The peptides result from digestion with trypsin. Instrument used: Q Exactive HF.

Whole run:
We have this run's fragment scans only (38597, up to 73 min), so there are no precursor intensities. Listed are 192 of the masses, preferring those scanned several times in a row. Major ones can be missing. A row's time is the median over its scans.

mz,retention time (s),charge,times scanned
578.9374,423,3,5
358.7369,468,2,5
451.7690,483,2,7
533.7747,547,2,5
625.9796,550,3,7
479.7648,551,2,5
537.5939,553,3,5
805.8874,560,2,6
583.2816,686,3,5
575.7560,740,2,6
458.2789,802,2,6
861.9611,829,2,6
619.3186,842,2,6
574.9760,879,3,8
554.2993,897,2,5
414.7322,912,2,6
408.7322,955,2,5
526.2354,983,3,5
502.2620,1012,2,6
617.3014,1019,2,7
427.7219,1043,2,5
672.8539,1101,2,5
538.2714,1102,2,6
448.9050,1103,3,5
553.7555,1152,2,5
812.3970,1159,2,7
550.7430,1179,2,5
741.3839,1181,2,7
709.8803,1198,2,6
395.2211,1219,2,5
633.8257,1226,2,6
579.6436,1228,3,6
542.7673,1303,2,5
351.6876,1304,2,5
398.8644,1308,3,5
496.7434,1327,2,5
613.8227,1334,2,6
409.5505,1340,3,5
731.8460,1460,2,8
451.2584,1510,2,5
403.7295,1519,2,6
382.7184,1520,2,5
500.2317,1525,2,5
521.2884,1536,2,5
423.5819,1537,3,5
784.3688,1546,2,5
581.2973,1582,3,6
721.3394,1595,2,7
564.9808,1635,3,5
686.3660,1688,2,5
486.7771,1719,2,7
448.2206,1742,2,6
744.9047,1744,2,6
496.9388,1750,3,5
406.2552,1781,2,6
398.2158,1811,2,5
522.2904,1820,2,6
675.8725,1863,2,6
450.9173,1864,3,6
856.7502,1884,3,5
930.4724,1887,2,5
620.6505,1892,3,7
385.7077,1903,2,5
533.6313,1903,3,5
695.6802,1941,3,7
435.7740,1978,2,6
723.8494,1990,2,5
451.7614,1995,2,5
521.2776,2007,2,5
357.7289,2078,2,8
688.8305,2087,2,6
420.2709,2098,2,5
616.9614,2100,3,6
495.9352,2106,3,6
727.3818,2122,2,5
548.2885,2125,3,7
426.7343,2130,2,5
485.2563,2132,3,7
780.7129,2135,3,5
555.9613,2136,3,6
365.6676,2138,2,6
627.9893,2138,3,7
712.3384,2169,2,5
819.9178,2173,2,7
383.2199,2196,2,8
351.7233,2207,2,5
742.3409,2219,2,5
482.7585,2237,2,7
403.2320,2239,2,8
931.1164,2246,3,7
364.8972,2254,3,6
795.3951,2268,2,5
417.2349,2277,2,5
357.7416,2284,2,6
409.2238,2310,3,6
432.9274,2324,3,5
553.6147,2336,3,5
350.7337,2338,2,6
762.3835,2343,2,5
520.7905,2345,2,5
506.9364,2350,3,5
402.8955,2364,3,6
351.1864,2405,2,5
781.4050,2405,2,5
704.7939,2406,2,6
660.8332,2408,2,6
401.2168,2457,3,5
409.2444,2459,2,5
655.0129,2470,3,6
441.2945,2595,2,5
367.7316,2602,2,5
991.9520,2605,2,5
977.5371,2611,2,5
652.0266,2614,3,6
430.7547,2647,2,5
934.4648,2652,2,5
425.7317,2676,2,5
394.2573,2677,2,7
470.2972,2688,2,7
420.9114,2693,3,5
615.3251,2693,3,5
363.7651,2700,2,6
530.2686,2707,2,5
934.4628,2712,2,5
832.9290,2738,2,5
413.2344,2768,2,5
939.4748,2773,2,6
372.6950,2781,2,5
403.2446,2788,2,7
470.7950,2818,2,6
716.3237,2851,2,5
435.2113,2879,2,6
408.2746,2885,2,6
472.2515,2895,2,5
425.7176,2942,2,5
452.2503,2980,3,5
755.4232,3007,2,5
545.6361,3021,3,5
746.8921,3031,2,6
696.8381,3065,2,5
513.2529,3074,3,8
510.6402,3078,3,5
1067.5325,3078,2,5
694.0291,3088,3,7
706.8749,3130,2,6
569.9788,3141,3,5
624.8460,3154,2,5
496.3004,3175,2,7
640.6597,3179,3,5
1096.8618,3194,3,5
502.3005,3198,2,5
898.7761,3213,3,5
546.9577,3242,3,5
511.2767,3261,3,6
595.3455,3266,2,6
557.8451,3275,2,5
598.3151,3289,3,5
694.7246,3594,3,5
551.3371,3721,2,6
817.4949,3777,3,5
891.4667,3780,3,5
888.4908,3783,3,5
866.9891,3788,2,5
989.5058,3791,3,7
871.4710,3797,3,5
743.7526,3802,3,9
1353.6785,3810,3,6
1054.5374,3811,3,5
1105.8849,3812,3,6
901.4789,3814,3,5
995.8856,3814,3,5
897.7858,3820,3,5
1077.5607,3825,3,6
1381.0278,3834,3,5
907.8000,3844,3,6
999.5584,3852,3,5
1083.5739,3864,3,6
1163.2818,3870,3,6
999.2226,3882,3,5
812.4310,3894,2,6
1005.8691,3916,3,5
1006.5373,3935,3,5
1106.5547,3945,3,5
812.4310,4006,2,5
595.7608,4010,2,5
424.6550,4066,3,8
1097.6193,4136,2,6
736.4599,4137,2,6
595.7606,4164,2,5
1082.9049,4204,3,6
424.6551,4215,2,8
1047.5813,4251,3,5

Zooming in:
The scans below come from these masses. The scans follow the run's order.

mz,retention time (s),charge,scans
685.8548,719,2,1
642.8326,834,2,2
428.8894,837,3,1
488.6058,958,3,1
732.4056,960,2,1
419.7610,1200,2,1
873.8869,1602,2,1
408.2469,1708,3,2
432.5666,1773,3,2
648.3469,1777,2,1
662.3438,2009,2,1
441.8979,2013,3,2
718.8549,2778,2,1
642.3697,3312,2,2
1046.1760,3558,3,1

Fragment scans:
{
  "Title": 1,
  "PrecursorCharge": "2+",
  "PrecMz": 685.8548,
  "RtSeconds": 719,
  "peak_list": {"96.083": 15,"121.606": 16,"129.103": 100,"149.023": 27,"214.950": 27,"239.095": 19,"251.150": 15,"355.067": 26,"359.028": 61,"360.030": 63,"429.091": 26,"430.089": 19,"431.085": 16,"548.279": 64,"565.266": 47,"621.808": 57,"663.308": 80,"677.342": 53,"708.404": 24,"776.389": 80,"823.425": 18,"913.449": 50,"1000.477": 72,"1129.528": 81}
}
Fragment matches: 548.279 y6, 663.308 y7 +D, 776.389 y8 +I, 913.449 y9 +H, 1000.477 y10 +S, 1129.528 y11 +E, 565.266 y11 2+, 621.808 y12 2+ +I, 708.404 b6, 823.425 b7 +D, 677.342 precursor-NH3 2+, 251.150 int(HI)
Top hit: KIESHIDSATGGR [99%]

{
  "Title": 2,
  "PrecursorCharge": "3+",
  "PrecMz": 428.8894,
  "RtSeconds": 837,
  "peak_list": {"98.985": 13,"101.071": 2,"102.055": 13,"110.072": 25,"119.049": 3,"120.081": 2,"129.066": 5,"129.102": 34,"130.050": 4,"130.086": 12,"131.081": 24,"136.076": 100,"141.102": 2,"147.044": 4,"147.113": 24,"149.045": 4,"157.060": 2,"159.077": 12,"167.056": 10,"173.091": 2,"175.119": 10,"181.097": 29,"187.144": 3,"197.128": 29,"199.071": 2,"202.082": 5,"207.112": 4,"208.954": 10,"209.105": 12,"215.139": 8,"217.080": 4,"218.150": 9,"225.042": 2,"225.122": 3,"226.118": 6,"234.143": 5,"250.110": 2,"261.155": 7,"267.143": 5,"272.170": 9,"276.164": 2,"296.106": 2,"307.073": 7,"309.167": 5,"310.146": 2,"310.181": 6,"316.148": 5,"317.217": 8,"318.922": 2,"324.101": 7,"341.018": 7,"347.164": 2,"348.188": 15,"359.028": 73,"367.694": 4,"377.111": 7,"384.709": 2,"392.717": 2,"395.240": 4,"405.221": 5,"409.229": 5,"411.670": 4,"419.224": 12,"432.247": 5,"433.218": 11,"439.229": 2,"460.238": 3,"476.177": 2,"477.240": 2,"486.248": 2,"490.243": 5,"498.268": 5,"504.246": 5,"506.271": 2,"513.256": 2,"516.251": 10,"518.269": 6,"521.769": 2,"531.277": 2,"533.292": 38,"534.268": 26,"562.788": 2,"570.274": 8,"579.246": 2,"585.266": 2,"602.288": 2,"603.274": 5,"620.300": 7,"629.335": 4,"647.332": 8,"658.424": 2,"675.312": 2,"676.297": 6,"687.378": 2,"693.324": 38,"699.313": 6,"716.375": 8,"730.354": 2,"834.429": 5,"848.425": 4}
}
Fragment matches: 147.113 y1 +K, 261.155 y2 +N, 131.081 y2 2+, 419.224 y4 +SA, 620.300 y6 +SN, 834.429 y8 +TI, 486.248 y9 2+ +H, 521.769 y10 2+ +A, 226.118 b4 2+, 477.240 b9 2+, 129.102 y1-H2O, 130.086 y1-NH3, 602.288 y6-H2O, 603.274 y6-NH3, 513.256 y10-NH3 2+, 225.122 b2-H2O, 433.218 b4-H2O, 534.268 b5-H2O, 367.694 b7-H2O 2+, 848.425 b8-H2O, 504.246 b10-NH3 2+, 102.055 a1, 215.139 a2, 439.229 int(HTIS), 110.072 imm(H)
Top hit: EIAHTISNSANK [99%]

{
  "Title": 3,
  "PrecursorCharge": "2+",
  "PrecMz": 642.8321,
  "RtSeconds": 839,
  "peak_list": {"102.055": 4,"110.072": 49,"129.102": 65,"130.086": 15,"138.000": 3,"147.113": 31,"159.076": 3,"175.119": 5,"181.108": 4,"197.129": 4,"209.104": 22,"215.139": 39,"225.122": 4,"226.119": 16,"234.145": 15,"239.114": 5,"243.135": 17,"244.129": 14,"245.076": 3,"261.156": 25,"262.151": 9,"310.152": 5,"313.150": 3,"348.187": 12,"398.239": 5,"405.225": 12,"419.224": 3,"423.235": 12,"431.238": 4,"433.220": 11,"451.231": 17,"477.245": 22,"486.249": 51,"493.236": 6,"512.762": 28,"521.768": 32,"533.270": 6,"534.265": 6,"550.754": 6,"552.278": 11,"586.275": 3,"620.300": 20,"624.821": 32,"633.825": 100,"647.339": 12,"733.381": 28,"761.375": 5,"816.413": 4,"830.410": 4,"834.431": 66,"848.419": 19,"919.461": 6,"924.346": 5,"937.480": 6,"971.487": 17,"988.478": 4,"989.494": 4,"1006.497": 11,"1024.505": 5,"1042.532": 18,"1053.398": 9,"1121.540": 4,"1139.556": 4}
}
Same neutral mass as scan 2, in a different charge state and at about the same time. Recurring here: that scan's y1, y2, y4, y6, y8, y9 2+ and y10 2+.
Fragment matches: 147.113 y1 +K, 261.156 y2 +N, 419.224 y4 +SA, 533.270 y5 +N, 620.300 y6 +S, 733.381 y7 +I, 834.431 y8 +T, 971.487 y9 +H, 486.249 y9 2+, 1042.532 y10 +A, 521.768 y10 2+, 243.135 b2 +EI, 451.231 b4 +AH, 552.278 b5 +T, 1024.505 b10, 512.762 b10 2+, 129.102 y1-H2O, 130.086 y1-NH3, 244.129 y2-NH3, 225.122 b2-H2O, 433.220 b4-H2O, 534.265 b5-H2O, 848.419 b8-H2O, 1006.497 b10-H2O, 102.055 a1, 215.139 a2, 423.235 a4, 633.825 precursor-H2O 2+, 159.076 int(SA), 181.108 int(AH-CO), 209.104 int(AH), 239.114 int(HT), 310.152 int(AHT), 110.072 imm(H)
Top hit: EIAHTISNSANK [95%] or EIAHTISNASNK [5%]
The peaks leave doubt about the order of one residue pair.

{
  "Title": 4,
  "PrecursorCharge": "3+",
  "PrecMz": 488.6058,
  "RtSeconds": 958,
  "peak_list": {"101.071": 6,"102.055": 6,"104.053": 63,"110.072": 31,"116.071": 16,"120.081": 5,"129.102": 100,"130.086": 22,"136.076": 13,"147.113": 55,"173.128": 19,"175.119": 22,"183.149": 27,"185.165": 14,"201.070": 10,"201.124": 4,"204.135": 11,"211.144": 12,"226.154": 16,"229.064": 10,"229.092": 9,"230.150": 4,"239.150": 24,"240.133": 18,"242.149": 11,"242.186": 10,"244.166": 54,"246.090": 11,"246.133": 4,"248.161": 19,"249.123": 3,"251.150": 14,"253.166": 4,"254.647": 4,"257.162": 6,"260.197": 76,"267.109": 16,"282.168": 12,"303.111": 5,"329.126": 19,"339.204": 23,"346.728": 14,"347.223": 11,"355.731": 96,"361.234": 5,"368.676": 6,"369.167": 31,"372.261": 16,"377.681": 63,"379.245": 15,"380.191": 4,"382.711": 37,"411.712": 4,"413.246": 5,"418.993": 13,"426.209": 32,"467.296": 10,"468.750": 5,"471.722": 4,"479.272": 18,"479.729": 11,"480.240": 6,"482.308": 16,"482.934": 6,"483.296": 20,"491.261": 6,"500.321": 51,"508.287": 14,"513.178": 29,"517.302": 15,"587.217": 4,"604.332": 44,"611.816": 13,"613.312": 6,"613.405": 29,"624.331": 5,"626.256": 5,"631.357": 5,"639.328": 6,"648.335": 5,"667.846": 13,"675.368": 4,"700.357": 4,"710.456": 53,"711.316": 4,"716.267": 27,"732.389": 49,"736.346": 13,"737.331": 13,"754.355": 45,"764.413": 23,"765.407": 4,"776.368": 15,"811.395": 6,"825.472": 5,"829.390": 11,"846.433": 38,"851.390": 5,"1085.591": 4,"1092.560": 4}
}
Fragment matches: 147.113 y1 +K, 244.166 y2 +P, 372.261 y3 +K, 500.321 y4 +Q, 613.405 y5 +L, 710.456 y6 +P, 355.731 y6 2+, 413.246 y7 2+ +D, 611.816 y10 2+ +HEM, 242.186 b2 +KI, 379.245 b3 +H, 508.287 b4 +E, 254.647 b4 2+, 639.328 b5 +M, 754.355 b6 +D, 377.681 b6 2+, 426.209 b7 2+ +P, 1092.560 b9 +LQ, 129.102 y1-H2O, 130.086 y1-NH3, 226.154 y2-H2O, 482.308 y4-H2O, 483.296 y4-NH3, 242.149 y4-NH3 2+, 361.234 b3-H2O, 491.261 b4-NH3, 246.133 b4-NH3 2+, 736.346 b6-H2O, 737.331 b6-NH3, 368.676 b6-H2O 2+, 369.167 b6-NH3 2+, 482.934 precursor-NH3 3+, 183.149 int(PL-CO), 211.144 int(PL), 251.150 int(IH), 257.162 int(QK), 267.109 int(HE), 339.204 int(PLQ), 380.191 int(IHE), 467.296 int(PLQK), 513.178 int(HEMD), 101.071 imm(Q), 102.055 imm(E), 104.053 imm(M), 110.072 imm(H)
Top hit: KIHEMDPLQKPK [50%] or KLHEMDPLQKPK [50%]
The I/L forms fit the peaks equally well.

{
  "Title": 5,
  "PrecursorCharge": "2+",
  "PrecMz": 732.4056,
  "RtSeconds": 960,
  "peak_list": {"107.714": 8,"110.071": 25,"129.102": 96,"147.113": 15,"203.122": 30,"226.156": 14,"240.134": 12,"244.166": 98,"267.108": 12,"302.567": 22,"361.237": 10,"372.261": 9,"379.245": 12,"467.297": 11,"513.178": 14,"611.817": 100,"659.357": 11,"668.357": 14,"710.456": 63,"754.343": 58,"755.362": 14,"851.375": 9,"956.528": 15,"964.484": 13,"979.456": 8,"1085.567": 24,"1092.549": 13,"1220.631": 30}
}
Fragment matches: 147.113 y1 +K, 244.166 y2 +P, 372.261 y3 +K, 710.456 y6 +PLQ, 956.528 y8 +MD, 1085.567 y9 +E, 611.817 y10 2+ +H, 668.357 y11 2+ +I, 379.245 b3 +KIH, 964.484 b8, 1092.549 b9 +Q, 659.357 b11 2+ +KP, 129.102 y1-H2O, 226.156 y2-H2O, 361.237 b3-H2O, 267.108 int(HE), 467.297 int(PLQK), 513.178 int(HEMD), 110.071 imm(H)
Top hit: KIHEMDPLQKPK [50%] or KLHEMDPLQKPK [50%]
The I/L forms fit the peaks equally well.

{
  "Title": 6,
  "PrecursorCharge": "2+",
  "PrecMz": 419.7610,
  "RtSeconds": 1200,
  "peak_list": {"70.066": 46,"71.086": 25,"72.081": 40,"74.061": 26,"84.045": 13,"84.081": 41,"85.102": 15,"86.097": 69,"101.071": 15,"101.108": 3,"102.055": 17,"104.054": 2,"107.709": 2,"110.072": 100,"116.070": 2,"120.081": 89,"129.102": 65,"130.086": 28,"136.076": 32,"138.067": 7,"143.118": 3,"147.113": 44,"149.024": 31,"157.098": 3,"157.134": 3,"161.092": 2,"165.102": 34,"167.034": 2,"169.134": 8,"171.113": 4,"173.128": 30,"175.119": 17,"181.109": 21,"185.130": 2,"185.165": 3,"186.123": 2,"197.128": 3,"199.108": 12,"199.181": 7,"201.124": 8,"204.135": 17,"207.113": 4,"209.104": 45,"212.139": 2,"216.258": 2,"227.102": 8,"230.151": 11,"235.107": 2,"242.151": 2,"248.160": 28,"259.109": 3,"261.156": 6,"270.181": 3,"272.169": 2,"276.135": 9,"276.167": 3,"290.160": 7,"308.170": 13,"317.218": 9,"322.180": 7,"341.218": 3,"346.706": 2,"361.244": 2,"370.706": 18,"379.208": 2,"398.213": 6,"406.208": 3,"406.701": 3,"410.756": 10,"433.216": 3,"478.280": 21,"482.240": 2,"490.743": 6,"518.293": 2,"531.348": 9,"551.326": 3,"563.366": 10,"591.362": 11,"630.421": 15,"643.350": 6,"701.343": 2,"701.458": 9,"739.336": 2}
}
Fragment matches: 147.113 y1 +K, 248.160 y2 +T, 361.244 y3 +L, 531.348 y5 +LG, 630.421 y6 +V, 701.458 y7 +A, 209.104 b2 +HA, 308.170 b3 +V, 478.280 b5 +LG, 591.362 b6 +L, 346.706 b7 2+ +T, 129.102 y1-H2O, 130.086 y1-NH3, 230.151 y2-H2O, 201.124 y4-NH3 2+, 290.160 b3-H2O, 181.109 a2, 563.366 a6, 410.756 precursor-H2O 2+, 143.118 int(AV-CO), 171.113 int(AV), 270.181 int(VLG), 341.218 int(AVLG), 72.081 imm(V), 74.061 imm(T), 84.081 imm(K-NH3), 86.097 imm(L/I), 101.108 imm(K), 110.072 imm(H)
Top hit: HAVLGLTK [95%]

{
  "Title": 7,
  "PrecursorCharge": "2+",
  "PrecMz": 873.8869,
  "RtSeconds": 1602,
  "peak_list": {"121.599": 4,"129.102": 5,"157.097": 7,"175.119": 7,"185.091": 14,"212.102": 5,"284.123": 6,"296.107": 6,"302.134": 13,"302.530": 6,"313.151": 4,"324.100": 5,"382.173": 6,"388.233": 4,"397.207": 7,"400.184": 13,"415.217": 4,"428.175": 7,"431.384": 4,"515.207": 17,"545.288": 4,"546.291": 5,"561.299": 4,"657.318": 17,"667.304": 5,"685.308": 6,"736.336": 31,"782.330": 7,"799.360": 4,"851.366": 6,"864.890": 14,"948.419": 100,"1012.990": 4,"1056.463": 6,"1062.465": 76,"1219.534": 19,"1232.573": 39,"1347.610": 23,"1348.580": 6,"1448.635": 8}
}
Fragment matches: 175.119 y1 +R, 388.233 y3 +NV, 736.336 y6 +SC[Carbamidomethyl]T, 851.366 y7 +D, 948.419 y8 +P, 1062.465 y9 +N, 1232.573 y11 +GI, 1347.610 y12 +D, 1448.635 y13 +T, 185.091 b2 +SP, 400.184 b4 +NT, 515.207 b5 +D, 685.308 b7 +GI, 799.360 b8 +N, 382.173 b4-H2O, 667.304 b7-H2O, 782.330 b8-NH3, 157.097 a2, 657.318 a7, 864.890 precursor-H2O 2+, 212.102 int(PN), 313.151 int(PNT), 428.175 int(PNTD)
Top hit: SPNTDGINPDSC[Carbamidomethyl]TNVR [99%]
Likely interfering peptide: ETALLYDDQHSAAANK (2+), giving 302.134 b3, 415.217 b4, 561.299 y6, 1056.463 y10, 1219.534 y11

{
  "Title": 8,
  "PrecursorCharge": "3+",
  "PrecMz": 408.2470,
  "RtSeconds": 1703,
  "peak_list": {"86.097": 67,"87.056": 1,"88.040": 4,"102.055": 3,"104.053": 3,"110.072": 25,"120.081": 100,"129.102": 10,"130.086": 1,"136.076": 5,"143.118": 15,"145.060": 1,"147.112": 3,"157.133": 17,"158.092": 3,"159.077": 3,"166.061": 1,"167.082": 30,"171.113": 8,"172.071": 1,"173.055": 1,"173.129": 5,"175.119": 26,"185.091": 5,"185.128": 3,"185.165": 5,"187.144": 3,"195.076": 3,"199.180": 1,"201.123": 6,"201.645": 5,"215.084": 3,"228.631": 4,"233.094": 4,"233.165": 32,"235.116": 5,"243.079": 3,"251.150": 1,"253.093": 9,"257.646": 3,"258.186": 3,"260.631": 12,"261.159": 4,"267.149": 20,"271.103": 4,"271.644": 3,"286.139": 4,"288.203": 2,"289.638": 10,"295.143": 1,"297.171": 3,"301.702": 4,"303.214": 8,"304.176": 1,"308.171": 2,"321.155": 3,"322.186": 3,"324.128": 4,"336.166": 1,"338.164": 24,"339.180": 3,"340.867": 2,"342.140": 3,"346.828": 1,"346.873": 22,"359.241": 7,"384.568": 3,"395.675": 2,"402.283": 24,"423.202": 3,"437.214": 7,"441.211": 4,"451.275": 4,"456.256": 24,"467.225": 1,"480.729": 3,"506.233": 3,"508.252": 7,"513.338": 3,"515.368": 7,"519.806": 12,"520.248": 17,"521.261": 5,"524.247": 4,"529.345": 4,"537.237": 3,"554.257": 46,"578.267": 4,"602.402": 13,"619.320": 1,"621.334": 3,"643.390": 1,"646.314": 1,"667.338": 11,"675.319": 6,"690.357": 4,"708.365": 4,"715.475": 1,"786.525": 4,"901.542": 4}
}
Fragment matches: 175.119 y1 +R, 303.214 y2 +K, 402.283 y3 +V, 201.645 y3 2+, 515.368 y4 +I, 258.186 y4 2+, 602.402 y5 +S, 301.702 y5 2+, 715.475 y6 +L, 786.525 y7 +A, 901.542 y8 +D, 451.275 y8 2+, 519.806 y9 2+ +H, 346.873 y9 3+, 384.568 y10 3+ +L, 185.128 b2 +AL, 322.186 b3 +H, 437.214 b4 +D, 508.252 b5 +A, 621.334 b6 +L, 708.365 b7 +S, 158.092 y1-NH3, 304.176 b3-H2O, 690.357 b7-H2O, 157.133 a2, 324.128 int(HDA), 86.097 imm(L/I), 88.040 imm(D), 110.072 imm(H)
Top hit: ALHDALSIVKR [99%]

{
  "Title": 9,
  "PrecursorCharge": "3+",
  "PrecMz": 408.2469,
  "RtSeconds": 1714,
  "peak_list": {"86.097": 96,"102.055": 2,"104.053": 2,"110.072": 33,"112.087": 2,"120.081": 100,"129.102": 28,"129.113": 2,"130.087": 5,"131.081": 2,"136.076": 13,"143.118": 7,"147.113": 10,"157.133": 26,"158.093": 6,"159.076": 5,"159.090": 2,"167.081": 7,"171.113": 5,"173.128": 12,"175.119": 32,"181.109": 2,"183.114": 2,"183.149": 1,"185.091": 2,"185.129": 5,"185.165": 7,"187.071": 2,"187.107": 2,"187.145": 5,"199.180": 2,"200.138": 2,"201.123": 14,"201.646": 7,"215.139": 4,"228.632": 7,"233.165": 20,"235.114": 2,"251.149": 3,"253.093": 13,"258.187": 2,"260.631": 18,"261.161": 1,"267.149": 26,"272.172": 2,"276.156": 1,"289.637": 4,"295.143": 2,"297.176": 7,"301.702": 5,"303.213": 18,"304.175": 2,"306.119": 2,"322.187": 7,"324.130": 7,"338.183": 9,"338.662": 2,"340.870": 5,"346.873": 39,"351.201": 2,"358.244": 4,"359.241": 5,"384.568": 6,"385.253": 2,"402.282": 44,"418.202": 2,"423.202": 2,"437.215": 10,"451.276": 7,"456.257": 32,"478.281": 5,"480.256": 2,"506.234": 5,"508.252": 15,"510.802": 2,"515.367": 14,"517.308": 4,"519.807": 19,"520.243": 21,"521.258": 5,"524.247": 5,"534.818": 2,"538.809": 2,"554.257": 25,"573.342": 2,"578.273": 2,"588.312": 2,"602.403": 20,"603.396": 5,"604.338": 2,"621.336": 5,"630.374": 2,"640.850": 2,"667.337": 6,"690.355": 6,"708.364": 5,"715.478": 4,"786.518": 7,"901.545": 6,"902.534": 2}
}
Same precursor as scan 8 and at about the same time. Recurring here: scan 8's y5 2+, y6, y7, y8, y8 2+, y9 2+, y9 3+ and y10 3+.
Fragment matches: 175.119 y1 +R, 303.213 y2 +K, 402.282 y3 +V, 201.646 y3 2+, 515.367 y4 +I, 258.187 y4 2+, 602.403 y5 +S, 301.702 y5 2+, 715.478 y6 +L, 358.244 y6 2+, 786.518 y7 +A, 901.545 y8 +D, 451.276 y8 2+, 519.807 y9 2+ +H, 346.873 y9 3+, 384.568 y10 3+ +L, 185.129 b2 +AL, 322.187 b3 +H, 437.215 b4 +D, 508.252 b5 +A, 621.336 b6 +L, 708.364 b7 +S, 158.093 y1-NH3, 385.253 y3-NH3, 510.802 y9-H2O 2+, 304.175 b3-H2O, 690.355 b7-H2O, 157.133 a2, 480.256 a5, 159.076 int(DA-CO), 173.128 int(LS-CO), 183.114 int(LS-H2O), 187.071 int(DA), 201.123 int(LS), 251.149 int(LH), 253.093 int(HD), 324.130 int(HDA), 86.097 imm(L/I), 110.072 imm(H), 112.087 imm(R-NH3), 129.113 imm(R)
Top hit: ALHDALSIVKR [99%]

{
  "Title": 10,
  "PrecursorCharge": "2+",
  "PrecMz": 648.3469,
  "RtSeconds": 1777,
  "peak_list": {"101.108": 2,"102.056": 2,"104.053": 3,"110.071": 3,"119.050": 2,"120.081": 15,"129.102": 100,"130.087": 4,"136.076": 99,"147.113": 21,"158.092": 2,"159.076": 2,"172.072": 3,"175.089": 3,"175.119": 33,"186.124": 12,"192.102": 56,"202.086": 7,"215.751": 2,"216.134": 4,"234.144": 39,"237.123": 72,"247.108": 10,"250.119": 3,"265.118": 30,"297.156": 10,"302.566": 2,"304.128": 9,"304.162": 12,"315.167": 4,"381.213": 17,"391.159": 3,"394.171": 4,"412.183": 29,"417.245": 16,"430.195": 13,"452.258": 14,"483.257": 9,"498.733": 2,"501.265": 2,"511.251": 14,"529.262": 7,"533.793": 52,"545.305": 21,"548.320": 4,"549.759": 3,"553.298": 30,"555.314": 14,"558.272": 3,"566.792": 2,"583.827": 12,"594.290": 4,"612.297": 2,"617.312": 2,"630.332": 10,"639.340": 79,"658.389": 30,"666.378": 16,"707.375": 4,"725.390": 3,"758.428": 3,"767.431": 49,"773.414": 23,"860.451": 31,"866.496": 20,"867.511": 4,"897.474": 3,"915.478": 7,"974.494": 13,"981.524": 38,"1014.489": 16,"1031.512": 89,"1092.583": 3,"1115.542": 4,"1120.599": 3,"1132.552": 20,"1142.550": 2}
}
Fragment matches: 147.113 y1 +K, 234.144 y2 +S, 381.213 y3 +F, 553.298 y5 +TA, 666.378 y6 +I, 767.431 y7 +T, 866.496 y8 +V, 981.524 y9 +D, 555.314 y10 2+ +K, 583.827 y11 2+ +G, 315.167 b3 +EGK, 430.195 b4 +D, 529.262 b5 +V, 915.478 b9, 129.102 y1-H2O, 130.087 y1-NH3, 216.134 y2-H2O, 297.156 b3-H2O, 412.183 b4-H2O, 511.251 b5-H2O, 612.297 b6-H2O, 725.390 b7-H2O, 897.474 b9-H2O, 1132.552 b11-NH3, 102.056 a1, 159.076 a2, 501.265 a5, 639.340 precursor-H2O 2+, 101.108 imm(K), 120.081 imm(F)
Top hit: EGKDVTITAFSK [99%]
Likely interfering peptide: YTGNSDLQLER (2+), giving 175.119 y1, 265.118 b2, 304.162 y2, 417.245 y3, 545.305 y4, 658.389 y5, 773.414 y6, 860.451 y7, 974.494 y8, 1031.512 y9

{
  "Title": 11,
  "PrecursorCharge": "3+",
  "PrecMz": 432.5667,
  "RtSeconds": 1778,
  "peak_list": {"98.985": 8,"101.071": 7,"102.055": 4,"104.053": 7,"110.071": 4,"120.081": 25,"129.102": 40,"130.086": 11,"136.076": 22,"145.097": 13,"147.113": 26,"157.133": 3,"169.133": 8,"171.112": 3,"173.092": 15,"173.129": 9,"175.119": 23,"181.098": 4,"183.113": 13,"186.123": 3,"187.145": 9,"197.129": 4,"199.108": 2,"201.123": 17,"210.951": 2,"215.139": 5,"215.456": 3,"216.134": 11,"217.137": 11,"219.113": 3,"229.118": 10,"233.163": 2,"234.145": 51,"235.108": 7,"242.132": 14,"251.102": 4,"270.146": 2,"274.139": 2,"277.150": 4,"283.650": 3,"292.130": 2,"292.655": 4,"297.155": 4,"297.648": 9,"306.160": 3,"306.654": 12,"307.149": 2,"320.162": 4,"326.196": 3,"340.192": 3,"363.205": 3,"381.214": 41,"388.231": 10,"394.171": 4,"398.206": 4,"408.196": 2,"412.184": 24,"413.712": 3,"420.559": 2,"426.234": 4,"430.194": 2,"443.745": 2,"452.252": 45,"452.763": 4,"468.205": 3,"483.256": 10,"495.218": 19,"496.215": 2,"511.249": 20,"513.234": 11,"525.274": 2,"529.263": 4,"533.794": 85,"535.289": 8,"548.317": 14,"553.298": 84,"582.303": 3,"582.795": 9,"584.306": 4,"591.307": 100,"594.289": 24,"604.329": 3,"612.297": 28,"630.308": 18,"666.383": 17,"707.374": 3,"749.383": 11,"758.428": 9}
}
The same neutral mass as scan 10, at another charge and at about the same time. Recurring here: that scan's b4, b5, y1, y2, y3, y5 and y6.
Fragment matches: 147.113 y1 +K, 234.145 y2 +S, 381.214 y3 +F, 452.252 y4 +A, 553.298 y5 +T, 277.150 y5 2+, 666.383 y6 +I, 430.194 b4, 529.263 b5 +V, 630.308 b6 +T, 129.102 y1-H2O, 130.086 y1-NH3, 216.134 y2-H2O, 363.205 y3-H2O, 535.289 y5-H2O, 297.155 b3-H2O, 412.184 b4-H2O, 511.249 b5-H2O, 612.297 b6-H2O, 306.654 b6-H2O 2+, 102.055 a1, 145.097 int(TA-CO), 173.092 int(TA), 173.129 int(VT-CO), 183.113 int(VT-H2O), 186.123 int(GK), 187.145 int(TI-CO), 197.129 int(TI-H2O), 201.123 int(VT), 215.139 int(TI), 219.113 int(AF), 235.108 int(FS), 320.162 int(TAF), 120.081 imm(F)
Top hit: EGKDVTITAFSK [99%]

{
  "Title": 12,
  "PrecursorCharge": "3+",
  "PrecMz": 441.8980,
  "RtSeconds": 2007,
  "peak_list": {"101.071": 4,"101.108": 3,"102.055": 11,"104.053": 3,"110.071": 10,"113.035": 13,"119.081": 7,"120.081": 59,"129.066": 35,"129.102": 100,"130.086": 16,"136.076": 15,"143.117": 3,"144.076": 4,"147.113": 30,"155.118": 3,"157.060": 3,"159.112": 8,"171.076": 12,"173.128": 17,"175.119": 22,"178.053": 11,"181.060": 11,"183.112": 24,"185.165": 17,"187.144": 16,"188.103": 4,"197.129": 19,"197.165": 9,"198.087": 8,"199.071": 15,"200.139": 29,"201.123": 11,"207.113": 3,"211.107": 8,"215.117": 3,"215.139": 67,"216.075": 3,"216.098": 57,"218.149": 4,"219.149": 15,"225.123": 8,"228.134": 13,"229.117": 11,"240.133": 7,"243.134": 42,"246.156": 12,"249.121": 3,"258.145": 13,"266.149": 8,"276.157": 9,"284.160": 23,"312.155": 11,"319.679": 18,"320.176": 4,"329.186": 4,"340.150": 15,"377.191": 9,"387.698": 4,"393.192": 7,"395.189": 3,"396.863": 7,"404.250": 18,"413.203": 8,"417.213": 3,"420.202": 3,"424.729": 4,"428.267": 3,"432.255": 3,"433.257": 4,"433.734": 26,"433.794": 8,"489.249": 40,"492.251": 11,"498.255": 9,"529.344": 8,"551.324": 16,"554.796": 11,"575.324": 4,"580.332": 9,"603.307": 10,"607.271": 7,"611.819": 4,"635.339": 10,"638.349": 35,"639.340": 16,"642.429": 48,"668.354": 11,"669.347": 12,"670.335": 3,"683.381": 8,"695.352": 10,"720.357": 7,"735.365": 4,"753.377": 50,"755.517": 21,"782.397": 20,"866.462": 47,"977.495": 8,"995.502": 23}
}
Fragment matches: 147.113 y1 +K, 276.157 y2 +E, 404.250 y3 +K, 551.324 y4 +F, 638.349 y5 +S, 319.679 y5 2+, 753.377 y6 +D, 377.191 y6 2+, 866.462 y7 +L, 433.734 y7 2+, 995.502 y8 +E, 498.255 y8 2+, 554.796 y9 2+ +L, 611.819 y10 2+ +N, 216.098 b2 +TN, 129.102 y1-H2O, 130.086 y1-NH3, 258.145 y2-H2O, 735.365 y6-H2O, 424.729 y7-H2O 2+, 977.495 y8-H2O, 489.249 y8-H2O 2+, 603.307 y10-NH3 2+, 198.087 b2-H2O, 199.071 b2-NH3, 312.155 b3-NH3, 188.103 a2, 101.108 imm(K), 102.055 imm(E), 120.081 imm(F)
Top hit: TNLELDSFKEK [99%]

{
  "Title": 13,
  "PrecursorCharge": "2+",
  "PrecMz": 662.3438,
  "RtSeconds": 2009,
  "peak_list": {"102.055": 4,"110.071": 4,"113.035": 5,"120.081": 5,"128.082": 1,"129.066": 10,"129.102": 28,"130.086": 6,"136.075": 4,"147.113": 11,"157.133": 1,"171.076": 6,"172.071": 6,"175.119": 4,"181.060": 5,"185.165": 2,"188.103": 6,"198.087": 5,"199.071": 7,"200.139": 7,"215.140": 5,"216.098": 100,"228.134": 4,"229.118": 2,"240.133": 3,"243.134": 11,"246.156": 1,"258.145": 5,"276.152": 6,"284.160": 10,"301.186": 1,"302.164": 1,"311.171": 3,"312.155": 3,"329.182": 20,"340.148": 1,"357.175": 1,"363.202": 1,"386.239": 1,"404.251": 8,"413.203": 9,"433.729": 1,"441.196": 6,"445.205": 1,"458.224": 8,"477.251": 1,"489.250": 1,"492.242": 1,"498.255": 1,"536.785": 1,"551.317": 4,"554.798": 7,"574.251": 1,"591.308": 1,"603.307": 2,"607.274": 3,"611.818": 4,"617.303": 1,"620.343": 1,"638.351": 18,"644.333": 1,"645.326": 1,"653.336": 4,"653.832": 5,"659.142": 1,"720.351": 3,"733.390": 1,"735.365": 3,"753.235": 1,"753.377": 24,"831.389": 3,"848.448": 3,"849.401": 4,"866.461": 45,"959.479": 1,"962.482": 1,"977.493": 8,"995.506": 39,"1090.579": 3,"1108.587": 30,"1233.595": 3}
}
The same neutral mass as scan 12, in a different charge state and at about the same time. Recurring here: that scan's y5, y6, y7, y7 2+, y8, y8 2+, y9 2+ and y10 2+.
Fragment matches: 147.113 y1 +K, 276.152 y2 +E, 404.251 y3 +K, 551.317 y4 +F, 638.351 y5 +S, 753.377 y6 +D, 866.461 y7 +L, 433.729 y7 2+, 995.506 y8 +E, 498.255 y8 2+, 1108.587 y9 +L, 554.798 y9 2+, 611.818 y10 2+ +N, 216.098 b2 +TN, 329.182 b3 +L, 458.224 b4 +E, 129.102 y1-H2O, 130.086 y1-NH3, 258.145 y2-H2O, 386.239 y3-H2O, 620.343 y5-H2O, 735.365 y6-H2O, 848.448 y7-H2O, 977.493 y8-H2O, 489.250 y8-H2O 2+, 1090.579 y9-H2O, 603.307 y10-NH3 2+, 198.087 b2-H2O, 199.071 b2-NH3, 311.171 b3-H2O, 312.155 b3-NH3, 441.196 b4-NH3, 188.103 a2, 301.186 a3, 653.336 precursor-H2O 2+, 653.832 precursor-NH3 2+, 200.139 int(NL-CO), 215.140 int(LE-CO), 228.134 int(NL), 229.118 int(LD), 243.134 int(LE), 357.175 int(NLE), 363.202 int(SFK), 492.242 int(SFKE), 102.055 imm(E), 120.081 imm(F)
Top hit: TNLELDSFKEK [99%]

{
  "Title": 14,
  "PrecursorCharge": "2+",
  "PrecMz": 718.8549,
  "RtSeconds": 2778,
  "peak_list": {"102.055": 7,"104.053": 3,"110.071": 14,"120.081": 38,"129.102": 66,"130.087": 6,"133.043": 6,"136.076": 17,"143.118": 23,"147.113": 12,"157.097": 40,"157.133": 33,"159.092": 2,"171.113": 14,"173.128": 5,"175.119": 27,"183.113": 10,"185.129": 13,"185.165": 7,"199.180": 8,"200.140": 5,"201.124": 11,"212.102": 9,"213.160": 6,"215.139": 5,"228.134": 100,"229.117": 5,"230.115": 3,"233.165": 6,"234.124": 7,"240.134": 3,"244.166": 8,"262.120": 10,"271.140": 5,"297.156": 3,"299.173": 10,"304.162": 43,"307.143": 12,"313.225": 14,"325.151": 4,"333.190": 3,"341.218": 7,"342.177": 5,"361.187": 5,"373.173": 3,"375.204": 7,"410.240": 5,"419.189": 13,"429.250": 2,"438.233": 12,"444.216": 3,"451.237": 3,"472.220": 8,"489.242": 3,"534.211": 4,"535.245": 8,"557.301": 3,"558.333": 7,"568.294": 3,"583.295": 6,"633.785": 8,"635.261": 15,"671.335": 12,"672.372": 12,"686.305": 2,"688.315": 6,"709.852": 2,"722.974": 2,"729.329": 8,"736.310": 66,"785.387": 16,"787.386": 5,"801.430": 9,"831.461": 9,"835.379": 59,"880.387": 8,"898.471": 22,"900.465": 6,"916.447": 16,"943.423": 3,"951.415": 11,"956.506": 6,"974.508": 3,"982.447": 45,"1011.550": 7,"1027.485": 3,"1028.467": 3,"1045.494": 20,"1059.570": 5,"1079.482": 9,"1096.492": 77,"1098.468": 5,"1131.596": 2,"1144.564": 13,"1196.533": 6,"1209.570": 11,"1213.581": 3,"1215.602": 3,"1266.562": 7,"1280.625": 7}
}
Fragment matches: 175.119 y1 +R, 304.162 y2 +E, 419.189 y3 +D, 534.211 y4 +D, 635.261 y5 +T, 736.310 y6 +T, 835.379 y7 +V, 982.447 y8 +F, 1096.492 y9 +N, 1209.570 y10 +I, 157.097 b2 +GV, 228.134 b3 +A, 341.218 b4 +I, 438.233 b5-NH3, 129.102 a2, 200.140 a3, 313.225 a4, 709.852 precursor-H2O 2+, 143.118 int(VA-CO), 157.133 int(AI-CO), 171.113 int(VA), 173.128 int(VT-CO), 183.113 int(VT-H2O), 185.129 int(AI), 201.124 int(VT), 234.124 int(NF-CO), 262.120 int(NF), 299.173 int(AIN), 361.187 int(NFV), 375.204 int(INF), 102.055 imm(E), 120.081 imm(F)
Top hit: GVAINFVTTDDER [99%]
Likely interfering peptide: MAKPEEVLIVEDENGNIVR (3+), giving 558.333 y5, 785.387 b7, 898.471 b8, 916.447 y8, 1011.550 b9, 1045.494 y9, 1144.564 y10

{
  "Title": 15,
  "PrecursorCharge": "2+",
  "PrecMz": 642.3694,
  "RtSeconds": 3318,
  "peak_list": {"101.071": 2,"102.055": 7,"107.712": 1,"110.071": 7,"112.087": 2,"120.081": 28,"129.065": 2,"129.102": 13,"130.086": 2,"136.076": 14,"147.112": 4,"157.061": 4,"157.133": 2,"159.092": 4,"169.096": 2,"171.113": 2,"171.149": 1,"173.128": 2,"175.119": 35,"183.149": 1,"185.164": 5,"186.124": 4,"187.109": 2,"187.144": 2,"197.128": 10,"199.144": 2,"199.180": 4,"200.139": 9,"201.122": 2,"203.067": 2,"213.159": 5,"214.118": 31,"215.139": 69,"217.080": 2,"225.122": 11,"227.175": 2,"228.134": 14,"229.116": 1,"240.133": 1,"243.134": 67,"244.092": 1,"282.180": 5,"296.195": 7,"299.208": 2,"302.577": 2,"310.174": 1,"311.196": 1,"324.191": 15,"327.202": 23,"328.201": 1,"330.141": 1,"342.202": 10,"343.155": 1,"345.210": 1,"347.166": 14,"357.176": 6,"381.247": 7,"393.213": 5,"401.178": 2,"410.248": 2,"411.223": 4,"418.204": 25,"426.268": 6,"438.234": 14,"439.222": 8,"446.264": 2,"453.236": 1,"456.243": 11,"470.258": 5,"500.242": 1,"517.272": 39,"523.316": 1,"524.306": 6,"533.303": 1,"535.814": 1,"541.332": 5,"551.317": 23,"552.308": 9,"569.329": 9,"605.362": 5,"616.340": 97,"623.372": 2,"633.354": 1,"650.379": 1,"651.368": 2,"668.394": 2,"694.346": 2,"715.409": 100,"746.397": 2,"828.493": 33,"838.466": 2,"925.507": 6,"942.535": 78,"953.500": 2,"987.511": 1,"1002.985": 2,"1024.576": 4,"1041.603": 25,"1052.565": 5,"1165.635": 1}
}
Fragment matches: 175.119 y1 +R, 347.166 y3 +GD, 418.204 y4 +A, 517.272 y5 +V, 616.340 y6 +V, 715.409 y7 +V, 828.493 y8 +L, 942.535 y9 +N, 1041.603 y10 +V, 243.134 b2 +EL, 342.202 b3 +V, 456.243 b4 +N, 569.329 b5 +L, 668.394 b6 +V, 330.141 y3-NH3, 401.178 y4-NH3, 500.242 y5-NH3, 925.507 y9-NH3, 1024.576 y10-NH3, 225.122 b2-H2O, 324.191 b3-H2O, 438.234 b4-H2O, 439.222 b4-NH3, 551.317 b5-H2O, 552.308 b5-NH3, 651.368 b6-NH3, 102.055 a1, 215.139 a2, 541.332 a5, 101.071 int(AG-CO), 129.065 int(AG), 171.113 int(VA), 171.149 int(VV-CO), 185.164 int(LV-CO), 186.124 int(VN-CO), 199.144 int(VV), 200.139 int(NL-CO), 213.159 int(LV), 214.118 int(VN), 228.134 int(NL), 244.092 int(AGD), 327.202 int(LVN), 426.268 int(VNLV), 112.087 imm(R-NH3)
Top hit: ELVNLVVVAGDR [99%]

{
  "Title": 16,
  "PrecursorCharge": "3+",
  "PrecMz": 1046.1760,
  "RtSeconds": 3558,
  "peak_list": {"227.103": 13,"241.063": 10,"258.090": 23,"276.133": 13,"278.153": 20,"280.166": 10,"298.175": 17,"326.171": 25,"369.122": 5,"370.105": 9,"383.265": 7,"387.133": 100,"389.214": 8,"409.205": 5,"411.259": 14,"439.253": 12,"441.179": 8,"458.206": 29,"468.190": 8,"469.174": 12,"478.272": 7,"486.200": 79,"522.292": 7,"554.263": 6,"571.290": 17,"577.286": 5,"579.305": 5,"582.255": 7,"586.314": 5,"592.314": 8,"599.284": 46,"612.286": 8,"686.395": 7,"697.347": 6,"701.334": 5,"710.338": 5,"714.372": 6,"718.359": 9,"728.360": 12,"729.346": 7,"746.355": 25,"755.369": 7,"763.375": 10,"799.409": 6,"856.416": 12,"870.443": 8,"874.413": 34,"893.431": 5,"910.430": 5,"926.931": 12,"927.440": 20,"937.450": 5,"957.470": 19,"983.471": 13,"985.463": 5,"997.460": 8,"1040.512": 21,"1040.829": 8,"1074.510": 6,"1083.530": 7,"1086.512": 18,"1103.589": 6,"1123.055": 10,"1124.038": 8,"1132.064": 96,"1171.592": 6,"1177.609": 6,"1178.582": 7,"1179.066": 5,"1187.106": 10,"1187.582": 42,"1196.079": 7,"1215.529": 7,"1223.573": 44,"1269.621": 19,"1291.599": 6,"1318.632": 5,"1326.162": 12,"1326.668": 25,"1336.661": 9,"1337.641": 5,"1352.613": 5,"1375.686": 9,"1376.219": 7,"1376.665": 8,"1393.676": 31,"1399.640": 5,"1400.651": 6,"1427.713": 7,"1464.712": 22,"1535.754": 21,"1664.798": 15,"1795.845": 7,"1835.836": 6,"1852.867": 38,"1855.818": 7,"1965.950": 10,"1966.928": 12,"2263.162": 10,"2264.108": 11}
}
Fragment matches: 278.153 y2 +MK, 478.272 y4 +SI, 592.314 y5 +N, 755.369 y6 +Y, 856.416 y7 +T, 957.470 y8 +T, 1086.512 y9 +E, 1223.573 y10 +H, 612.286 y10 2+, 1336.661 y11 +I, 1393.676 y12 +G, 697.347 y12 2+, 1464.712 y13 +A, 1535.754 y14 +A, 1664.798 y15 +E, 1795.845 y16 +M, 1852.867 y17 +G, 926.931 y17 2+, 1965.950 y18 +I, 983.471 y18 2+, 1083.530 y20 2+ +SL, 1132.064 y21 2+ +P, 1196.079 y22 2+ +Q, 1269.621 y23 2+ +F, 1326.162 y24 2+ +L, 1375.686 y25 2+ +V, 258.090 b2 +C[Carbamidomethyl]P, 387.133 b3 +E, 486.200 b4 +V, 599.284 b5 +L, 746.355 b6 +F, 874.413 b7 +Q, 1171.592 b10 +PSL, 1318.632 y11-H2O, 1376.665 y12-NH3, 1835.836 y17-NH3, 1123.055 y21-H2O 2+, 1187.582 y22-NH3 2+, 369.122 b3-H2O, 468.190 b4-H2O, 458.206 a4, 571.290 a5, 718.359 a6, 1040.512 precursor-NH3 3+, 227.103 int(PE), 276.133 int(FQ), 280.166 int(PSL-H2O), 298.175 int(PSL), 326.171 int(PEV), 411.259 int(PSLI), 439.253 int(PEVL), 927.440 y17 2+ iso1, 1326.668 y24 2+ iso1
Top hit: C[Carbamidomethyl]PEVLFQPSLIGMEAAGIHETTYNSIMK [99%]

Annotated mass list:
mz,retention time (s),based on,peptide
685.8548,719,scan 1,KIESHIDSATGGR
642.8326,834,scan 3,EIAHTISNSANK
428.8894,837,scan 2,EIAHTISNSANK
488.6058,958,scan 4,KIHEMDPLQKPK (I or L uncertain)
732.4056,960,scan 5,KIHEMDPLQKPK (I or L uncertain)
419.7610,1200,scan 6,HAVLGLTK
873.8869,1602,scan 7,SPNTDGINPDSC[Carbamidomethyl]TNVR
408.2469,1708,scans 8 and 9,ALHDALSIVKR
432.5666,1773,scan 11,EGKDVTITAFSK
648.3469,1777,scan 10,EGKDVTITAFSK
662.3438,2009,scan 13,TNLELDSFKEK
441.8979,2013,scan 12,TNLELDSFKEK
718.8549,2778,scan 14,GVAINFVTTDDER
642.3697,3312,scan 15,ELVNLVVVAGDR
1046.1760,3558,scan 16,C[Carbamidomethyl]PEVLFQPSLIGMEAAGIHETTYNSIMK